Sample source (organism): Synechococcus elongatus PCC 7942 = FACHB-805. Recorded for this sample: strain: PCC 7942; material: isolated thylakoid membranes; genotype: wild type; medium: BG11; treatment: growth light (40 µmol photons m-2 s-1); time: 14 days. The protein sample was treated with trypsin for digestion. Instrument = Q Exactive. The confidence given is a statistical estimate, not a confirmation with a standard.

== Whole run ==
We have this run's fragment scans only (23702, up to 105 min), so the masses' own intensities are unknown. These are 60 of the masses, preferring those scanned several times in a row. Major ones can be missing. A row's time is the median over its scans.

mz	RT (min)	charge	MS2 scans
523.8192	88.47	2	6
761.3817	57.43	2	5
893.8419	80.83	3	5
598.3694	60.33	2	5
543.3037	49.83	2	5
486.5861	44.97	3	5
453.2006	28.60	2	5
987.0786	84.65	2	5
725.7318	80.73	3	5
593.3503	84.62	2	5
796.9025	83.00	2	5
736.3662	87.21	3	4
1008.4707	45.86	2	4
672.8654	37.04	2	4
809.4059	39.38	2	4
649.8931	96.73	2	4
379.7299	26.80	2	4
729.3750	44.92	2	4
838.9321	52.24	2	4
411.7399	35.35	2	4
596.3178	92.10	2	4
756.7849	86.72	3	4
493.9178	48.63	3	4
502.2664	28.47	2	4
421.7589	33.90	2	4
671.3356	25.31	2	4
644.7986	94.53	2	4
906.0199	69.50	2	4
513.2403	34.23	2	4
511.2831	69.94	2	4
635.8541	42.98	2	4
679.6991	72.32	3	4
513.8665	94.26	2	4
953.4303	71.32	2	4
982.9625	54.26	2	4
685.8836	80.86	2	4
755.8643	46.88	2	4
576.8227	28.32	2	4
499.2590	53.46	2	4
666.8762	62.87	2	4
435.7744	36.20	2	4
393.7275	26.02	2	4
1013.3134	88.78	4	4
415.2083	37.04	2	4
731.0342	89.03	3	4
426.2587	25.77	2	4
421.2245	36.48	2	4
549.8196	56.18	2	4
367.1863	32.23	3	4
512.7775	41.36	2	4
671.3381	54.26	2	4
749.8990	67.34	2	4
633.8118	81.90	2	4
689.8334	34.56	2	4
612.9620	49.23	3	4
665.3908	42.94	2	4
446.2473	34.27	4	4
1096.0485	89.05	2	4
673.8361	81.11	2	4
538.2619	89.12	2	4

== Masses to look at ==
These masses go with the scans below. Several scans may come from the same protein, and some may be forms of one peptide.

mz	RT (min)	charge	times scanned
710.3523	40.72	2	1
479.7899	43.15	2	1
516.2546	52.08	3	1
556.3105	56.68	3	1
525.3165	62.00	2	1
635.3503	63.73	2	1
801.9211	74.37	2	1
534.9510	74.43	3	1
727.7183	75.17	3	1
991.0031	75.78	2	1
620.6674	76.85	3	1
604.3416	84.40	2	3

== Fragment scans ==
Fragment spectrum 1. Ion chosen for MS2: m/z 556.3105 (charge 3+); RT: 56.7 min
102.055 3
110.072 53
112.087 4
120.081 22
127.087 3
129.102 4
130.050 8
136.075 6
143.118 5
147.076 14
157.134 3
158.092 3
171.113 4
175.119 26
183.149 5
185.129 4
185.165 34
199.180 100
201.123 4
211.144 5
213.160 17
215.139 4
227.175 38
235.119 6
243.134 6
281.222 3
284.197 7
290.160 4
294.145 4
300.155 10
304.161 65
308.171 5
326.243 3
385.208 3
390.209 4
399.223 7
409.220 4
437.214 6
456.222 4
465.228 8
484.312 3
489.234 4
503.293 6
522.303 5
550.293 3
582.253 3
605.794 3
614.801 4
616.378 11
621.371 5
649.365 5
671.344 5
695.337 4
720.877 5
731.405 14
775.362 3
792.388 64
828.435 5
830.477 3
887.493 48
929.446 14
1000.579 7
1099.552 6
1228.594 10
What each peak is:
199.180	a2
304.161	y2
792.388	y6
110.072	Imm-H
227.175	b2
185.165	IV-CO internal
175.119	y1
213.160	IV internal
929.446	y7
300.155	IEG internal
1228.594	y10
465.228	y7++
399.223	VIEG internal
1099.552	y9
136.075	Imm-Y
235.119	HP internal
437.214	EGLH internal
243.134	IE internal
183.149	PL-CO internal
671.344	y11++
143.118	GL-CO internal
308.171	GLH internal
211.144	PL internal
720.877	y12++
695.337	y5
456.222	y7-H2O++
614.801	y10++
489.234	PLYD internal
215.139	IE-CO internal
112.087	Imm-R-NH3
171.113	GL internal
326.243	b3
582.253	y4
102.055	Imm-E
775.362	y6-NH3
605.794	y10-H2O++
158.092	y1-NH3
Proposed peptide: IIVIEGLHPLYDER
P(correct): 99%
Not ruled out: none in contention
Protein: Phosphoribulokinase (Synpcc7942_0977, Q31PL2)

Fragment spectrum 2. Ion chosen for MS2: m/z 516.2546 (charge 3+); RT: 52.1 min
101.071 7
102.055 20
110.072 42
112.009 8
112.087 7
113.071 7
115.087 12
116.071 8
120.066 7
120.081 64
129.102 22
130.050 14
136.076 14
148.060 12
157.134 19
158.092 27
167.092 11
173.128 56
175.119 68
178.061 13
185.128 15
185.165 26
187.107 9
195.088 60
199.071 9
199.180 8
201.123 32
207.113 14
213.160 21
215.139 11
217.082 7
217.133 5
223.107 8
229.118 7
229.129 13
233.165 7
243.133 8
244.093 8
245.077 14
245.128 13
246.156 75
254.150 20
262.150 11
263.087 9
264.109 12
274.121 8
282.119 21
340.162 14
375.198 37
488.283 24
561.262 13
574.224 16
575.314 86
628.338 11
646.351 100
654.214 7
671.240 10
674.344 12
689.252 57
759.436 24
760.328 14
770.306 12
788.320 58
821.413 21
What each peak is:
646.351	y6
575.314	y5
246.156	y2
175.119	y1
195.088	b2
788.320	b7
689.252	b6
173.128	SI-CO internal
110.072	Imm-H
375.198	y3
201.123	SI internal
158.092	y1-NH3
185.165	VL-CO internal
759.436	y7
488.283	y4
282.119	b3
213.160	VL internal
102.055	Imm-E
157.134	LA-CO internal
574.224	b5
185.128	LA internal
760.328	a7
245.077	ED internal
136.076	Imm-Y
229.129	y2-NH3
770.306	b7-H2O
264.109	b3-H2O
628.338	y6-H2O
215.139	IE-CO internal
167.092	a2
671.240	b6-H2O
243.133	IE internal
217.082	ED-CO internal
112.087	Imm-R-NH3
Proposed peptide: GHSYEDVLASIEAR
P(correct): 99%
Not ruled out: none in contention
Protein: Phosphoribulokinase (Synpcc7942_0977, Q31PL2)

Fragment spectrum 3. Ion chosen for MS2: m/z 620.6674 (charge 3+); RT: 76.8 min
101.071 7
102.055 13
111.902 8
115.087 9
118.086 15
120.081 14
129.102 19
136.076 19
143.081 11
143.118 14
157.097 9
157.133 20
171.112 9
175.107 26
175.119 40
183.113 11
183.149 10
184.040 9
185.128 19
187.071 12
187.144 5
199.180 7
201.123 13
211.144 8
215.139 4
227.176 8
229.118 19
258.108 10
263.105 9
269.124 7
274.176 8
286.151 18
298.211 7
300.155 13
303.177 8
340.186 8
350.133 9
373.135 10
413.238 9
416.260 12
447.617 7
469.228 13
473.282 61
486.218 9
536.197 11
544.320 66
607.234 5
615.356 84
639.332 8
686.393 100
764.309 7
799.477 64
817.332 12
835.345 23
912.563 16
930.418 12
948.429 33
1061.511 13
What each peak is:
686.393	y7
615.356	y6
544.320	y5
799.477	y8
473.282	y4
175.119	y1
948.429	b9
835.345	b8
157.133	AL-CO internal
136.076	Imm-Y
185.128	AL internal
229.118	b2
286.151	y2-NH3
912.563	y9
143.118	GL-CO internal
201.123	a2
102.055	Imm-E
300.155	b3
1061.511	b10
416.260	y3
187.071	DA internal
817.332	b8-H2O
930.418	b9-H2O
143.081	AA internal
373.135	DAGE internal
258.108	AGE internal
350.133	GEY internal
413.238	DALI internal
486.218	b5
171.112	GL internal
115.087	AA-CO internal
303.177	y2
227.176	LI internal
298.211	ALI internal
199.180	LI-CO internal
101.071	Imm-Q
764.309	b7
Proposed peptide: LDAGEYDALILAAAGLQR
P(correct): 99%
Not ruled out: none in contention
Protein: Porphobilinogen deaminase (hemC, Q31PM2)

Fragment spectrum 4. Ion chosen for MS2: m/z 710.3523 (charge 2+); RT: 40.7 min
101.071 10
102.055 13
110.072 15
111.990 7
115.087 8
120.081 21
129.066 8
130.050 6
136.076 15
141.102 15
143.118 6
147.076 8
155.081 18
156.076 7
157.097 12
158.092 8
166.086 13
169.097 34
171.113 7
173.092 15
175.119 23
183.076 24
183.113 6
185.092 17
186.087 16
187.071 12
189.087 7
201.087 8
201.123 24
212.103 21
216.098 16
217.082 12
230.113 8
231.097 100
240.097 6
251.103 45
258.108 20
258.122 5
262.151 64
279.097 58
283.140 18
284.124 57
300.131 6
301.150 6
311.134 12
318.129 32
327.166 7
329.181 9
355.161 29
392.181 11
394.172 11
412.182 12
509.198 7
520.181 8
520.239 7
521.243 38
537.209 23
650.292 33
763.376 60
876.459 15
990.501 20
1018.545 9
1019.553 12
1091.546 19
What each peak is:
262.151	y2
763.376	y6
650.292	y5
183.076	b2-H2O
175.119	y1
537.209	y4
990.501	y8
258.108	b3
1091.546	y9
173.092	a2
876.459	y7
102.055	a1
412.182	b5-H2O
311.134	b4-H2O
329.181	TNI internal
520.181	y4-NH3
230.113	a3
201.087	b2
158.092	y1-NH3
301.150	AGAT internal
240.097	b3-H2O
Proposed peptide: EAGATNIIIC[+57.0215]DSR
P(correct): 99%
Not ruled out: none in contention
Protein: Malate dehydrogenase (Oxaloacetate decarboxylating) (Synpcc7942_1297, Q31NP2)

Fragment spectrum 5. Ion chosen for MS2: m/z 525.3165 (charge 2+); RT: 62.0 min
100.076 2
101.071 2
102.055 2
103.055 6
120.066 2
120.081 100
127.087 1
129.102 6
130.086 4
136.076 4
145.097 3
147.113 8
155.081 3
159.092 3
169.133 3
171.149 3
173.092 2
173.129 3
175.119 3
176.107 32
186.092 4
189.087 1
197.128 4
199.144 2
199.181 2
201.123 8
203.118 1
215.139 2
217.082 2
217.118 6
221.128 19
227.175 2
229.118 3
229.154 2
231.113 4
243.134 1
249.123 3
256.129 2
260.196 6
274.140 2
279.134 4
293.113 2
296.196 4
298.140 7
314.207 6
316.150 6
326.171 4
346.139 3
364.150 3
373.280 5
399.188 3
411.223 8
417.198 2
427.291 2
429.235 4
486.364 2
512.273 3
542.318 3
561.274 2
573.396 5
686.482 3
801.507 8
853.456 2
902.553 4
What each peak is:
120.081	Imm-F
221.128	a2
201.123	LS internal
147.113	y1
801.507	y7
298.140	DLS-H2O internal
260.196	y2
316.150	DLS internal
129.102	y1-H2O
314.207	LSL internal
373.280	y3
573.396	y5
902.553	y8
130.086	y1-NH3
429.235	DLSL internal
296.196	LSL-H2O internal
231.113	b2-H2O
686.482	y6
249.123	b2
229.118	DL internal
346.139	b3-H2O
173.129	LS-CO internal
364.150	b3
199.181	LL-CO internal
217.082	TD internal
227.175	LL internal
427.291	LSLL internal
417.198	TDLS internal
486.364	y4
189.087	TD-CO internal
Proposed peptide: FTDLSLLLK
P(correct): 99%
Not ruled out: none in contention
Protein: Iron-regulated ABC transporter permease protein SufD (Synpcc7942_1737, Q31MF2)

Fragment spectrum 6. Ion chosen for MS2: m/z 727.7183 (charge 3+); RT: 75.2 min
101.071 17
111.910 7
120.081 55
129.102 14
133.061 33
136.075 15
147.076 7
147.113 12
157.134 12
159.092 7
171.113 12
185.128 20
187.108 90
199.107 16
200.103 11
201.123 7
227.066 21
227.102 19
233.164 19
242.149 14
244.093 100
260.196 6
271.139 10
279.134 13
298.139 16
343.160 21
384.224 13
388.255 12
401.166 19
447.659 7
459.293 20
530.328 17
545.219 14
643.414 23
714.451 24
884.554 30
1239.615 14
What each peak is:
244.093	b2
884.554	y9
714.451	y7
643.414	y6
227.066	b2-NH3
343.160	b3
459.293	y4
401.166	PTSD internal
530.328	y5
101.071	Imm-Q
298.139	PEA internal
129.102	y1-H2O
242.149	ALG internal
384.224	LAAQ internal
388.255	y3
147.113	y1
271.139	AAQ internal
260.196	y2
Proposed peptide: DQVSGPTSDPEALGLALAAQLK
P(correct): 90%
Not ruled out: none in contention
Protein: Porphobilinogen deaminase (hemC, Q31PM2)

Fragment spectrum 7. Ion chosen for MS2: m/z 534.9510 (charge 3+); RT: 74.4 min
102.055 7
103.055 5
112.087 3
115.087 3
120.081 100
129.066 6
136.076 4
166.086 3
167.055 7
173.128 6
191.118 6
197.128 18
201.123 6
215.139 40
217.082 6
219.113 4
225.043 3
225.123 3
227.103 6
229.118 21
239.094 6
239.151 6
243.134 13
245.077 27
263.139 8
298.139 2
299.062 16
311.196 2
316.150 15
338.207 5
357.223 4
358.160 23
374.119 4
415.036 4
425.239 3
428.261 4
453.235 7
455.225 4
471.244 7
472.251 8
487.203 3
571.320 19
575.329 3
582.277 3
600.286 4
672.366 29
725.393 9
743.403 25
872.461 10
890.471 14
What each peak is:
120.081	Imm-F
215.139	a2
672.366	y6
245.077	DE internal
743.403	y7
358.160	LDE internal
229.118	LD internal
571.320	y5
316.150	y3
890.471	y8
243.134	b2
872.461	y8-H2O
725.393	y7-H2O
472.251	y4
102.055	a1
471.244	b4
453.235	b4-H2O
227.103	PE internal
217.082	DE-CO internal
201.123	TV internal
191.118	FA-CO internal
173.128	TV-CO internal
338.207	b3-H2O
455.225	y4-NH3
357.223	TVR internal
428.261	ATVR internal
600.286	b5
219.113	FA internal
225.123	b2-H2O
582.277	b5-H2O
112.087	Imm-R-NH3
298.139	y3-H2O
Proposed peptide: EILDEIFATVRPEA
P(correct): 99%
Not ruled out: none in contention
Protein: Porphobilinogen deaminase (hemC, Q31PM2)

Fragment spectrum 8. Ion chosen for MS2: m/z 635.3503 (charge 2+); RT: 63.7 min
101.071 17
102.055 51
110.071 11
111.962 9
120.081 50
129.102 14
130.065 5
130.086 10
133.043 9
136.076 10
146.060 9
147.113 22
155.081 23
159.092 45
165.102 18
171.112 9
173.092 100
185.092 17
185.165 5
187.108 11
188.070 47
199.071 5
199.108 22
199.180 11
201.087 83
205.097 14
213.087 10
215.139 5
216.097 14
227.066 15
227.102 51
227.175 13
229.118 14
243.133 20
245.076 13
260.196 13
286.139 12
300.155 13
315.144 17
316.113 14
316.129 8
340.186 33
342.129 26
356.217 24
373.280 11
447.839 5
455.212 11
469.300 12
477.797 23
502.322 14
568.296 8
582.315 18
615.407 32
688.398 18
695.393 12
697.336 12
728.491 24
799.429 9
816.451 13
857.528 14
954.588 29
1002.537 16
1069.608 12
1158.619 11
What each peak is:
173.092	a2
201.087	b2
102.055	Imm-E
340.186	PEI internal
615.407	y5
954.588	y8
342.129	EDP internal
356.217	EIL internal
728.491	y6
477.797	y8++
147.113	y1
582.315	PEILE internal
857.528	y7
129.102	y1-H2O
316.113	b3
502.322	y4
260.196	y2
695.393	PEILEL internal
1069.608	y9
469.300	ILEL internal
373.280	y3
455.212	DPEI internal
130.086	y1-NH3
Proposed peptide: AEDPEILELLK
P(correct): 99%
Not ruled out: none in contention
Protein: Porphobilinogen deaminase (hemC, Q31PM2)

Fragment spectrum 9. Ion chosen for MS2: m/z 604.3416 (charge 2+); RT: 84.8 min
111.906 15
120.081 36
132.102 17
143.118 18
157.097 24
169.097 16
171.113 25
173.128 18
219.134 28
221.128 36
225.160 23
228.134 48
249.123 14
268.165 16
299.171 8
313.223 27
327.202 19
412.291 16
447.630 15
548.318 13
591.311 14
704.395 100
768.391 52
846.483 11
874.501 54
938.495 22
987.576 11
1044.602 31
What each peak is: none made
Proposed peptide: no peptide assigned

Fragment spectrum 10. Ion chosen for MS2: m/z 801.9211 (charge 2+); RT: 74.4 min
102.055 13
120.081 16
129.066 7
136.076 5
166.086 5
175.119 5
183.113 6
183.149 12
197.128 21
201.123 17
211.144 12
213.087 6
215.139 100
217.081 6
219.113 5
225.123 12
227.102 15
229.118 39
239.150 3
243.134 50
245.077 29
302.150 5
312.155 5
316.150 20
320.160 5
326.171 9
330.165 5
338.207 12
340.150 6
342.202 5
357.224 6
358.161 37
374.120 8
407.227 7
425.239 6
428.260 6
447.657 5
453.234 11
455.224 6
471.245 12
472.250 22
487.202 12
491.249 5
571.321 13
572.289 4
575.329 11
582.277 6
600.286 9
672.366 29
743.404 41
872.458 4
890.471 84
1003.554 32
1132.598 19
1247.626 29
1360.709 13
Same neutral mass as scan 7, at another charge and at about the same time. Shared peaks include scan 7's b4, b5, y3, y4, y5, y6, y7 and y8.
What each peak is:
215.139	a2
890.471	y8
243.134	b2
743.404	y7
229.118	LD internal
358.161	LDE internal
1003.554	y9
1247.626	y11
245.077	DE internal
672.366	y6
472.250	y4
316.150	y3
1132.598	y10
201.123	TV internal
120.081	Imm-F
227.102	PE internal
102.055	a1
1360.709	y12
571.321	y5
225.123	b2-H2O
338.207	b3-H2O
471.245	b4
453.234	b4-H2O
600.286	b5
428.260	ATVR internal
455.224	y4-NH3
582.277	b5-H2O
357.224	TVR internal
340.150	LDE-H2O internal
217.081	DE-CO internal
183.113	TV-H2O internal
219.113	FA internal
320.160	FAT internal
302.150	FAT-H2O internal
342.202	ILD internal
872.458	y8-H2O
572.289	a5
Proposed peptide: EILDEIFATVRPEA
P(correct): 99%
Not ruled out: none in contention
Protein: Porphobilinogen deaminase (hemC, Q31PM2)

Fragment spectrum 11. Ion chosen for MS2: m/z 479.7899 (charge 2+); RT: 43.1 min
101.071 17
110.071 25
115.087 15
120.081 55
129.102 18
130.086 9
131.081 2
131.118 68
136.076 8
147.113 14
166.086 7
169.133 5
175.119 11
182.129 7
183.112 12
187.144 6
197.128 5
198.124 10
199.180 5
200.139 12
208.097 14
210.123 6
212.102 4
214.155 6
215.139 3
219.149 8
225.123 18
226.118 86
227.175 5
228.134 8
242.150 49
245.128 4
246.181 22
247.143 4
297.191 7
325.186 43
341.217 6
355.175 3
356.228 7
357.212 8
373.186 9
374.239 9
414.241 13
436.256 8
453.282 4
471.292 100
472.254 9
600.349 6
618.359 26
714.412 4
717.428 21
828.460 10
What each peak is: none made
Proposed peptide: no peptide assigned

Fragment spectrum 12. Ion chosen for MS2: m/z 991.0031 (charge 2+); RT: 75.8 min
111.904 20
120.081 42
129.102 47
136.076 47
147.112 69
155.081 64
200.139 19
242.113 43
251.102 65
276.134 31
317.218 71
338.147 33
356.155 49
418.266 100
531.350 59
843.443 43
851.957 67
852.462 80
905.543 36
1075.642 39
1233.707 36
What each peak is:
418.266	y4
852.462	y17++ 13C
317.218	y3
147.112	y1
851.957	y17++
251.102	a2
155.081	PG internal
531.350	y5
356.155	PGSN internal
136.076	Imm-Y
129.102	y1-H2O
843.443	y17-NH3++
242.113	PGS internal
120.081	Imm-F
1075.642	y10
1233.707	y12
905.543	y8
276.134	FQ internal
Proposed peptide: DYPGSNNGTGLFQVLTGLK
P(correct): 90%
Not ruled out: none in contention
Protein: Phosphoribulokinase (Synpcc7942_0977, Q31PL2)

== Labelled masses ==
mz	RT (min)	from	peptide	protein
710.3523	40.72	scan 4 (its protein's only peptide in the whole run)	EAGATNIIIC[+57.0215]DSR	Malate dehydrogenase (Oxaloacetate decarboxylating) (Q31NP2) (rests on one peptide)
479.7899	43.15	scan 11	not assigned	-
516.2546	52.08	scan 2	GHSYEDVLASIEAR	Phosphoribulokinase (Q31PL2)
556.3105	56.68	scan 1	IIVIEGLHPLYDER	Phosphoribulokinase (Q31PL2)
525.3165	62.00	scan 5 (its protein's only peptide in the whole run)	FTDLSLLLK	Iron-regulated ABC transporter permease protein SufD (Q31MF2) (rests on one peptide)
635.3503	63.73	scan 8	AEDPEILELLK	hemC
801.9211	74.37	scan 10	EILDEIFATVRPEA	hemC
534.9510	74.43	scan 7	EILDEIFATVRPEA	hemC
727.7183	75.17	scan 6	DQVSGPTSDPEALGLALAAQLK	hemC
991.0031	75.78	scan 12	DYPGSNNGTGLFQVLTGLK	Phosphoribulokinase (Q31PL2)
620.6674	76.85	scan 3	LDAGEYDALILAAAGLQR	hemC
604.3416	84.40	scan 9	not assigned	-

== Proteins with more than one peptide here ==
- Scans 1, 2 and 12: 3 peptides of Phosphoribulokinase (Synpcc7942_0977, Q31PL2). These scans cover residues 106-119, 150-163 and 296-314 of its 333 residues.
- Scans 3, 6, 7, 8 and 10: 4 peptides of Porphobilinogen deaminase (hemC, Q31PM2). These scans cover residues 165-182, 213-223, 280-301 and 307-320 of its 320 residues.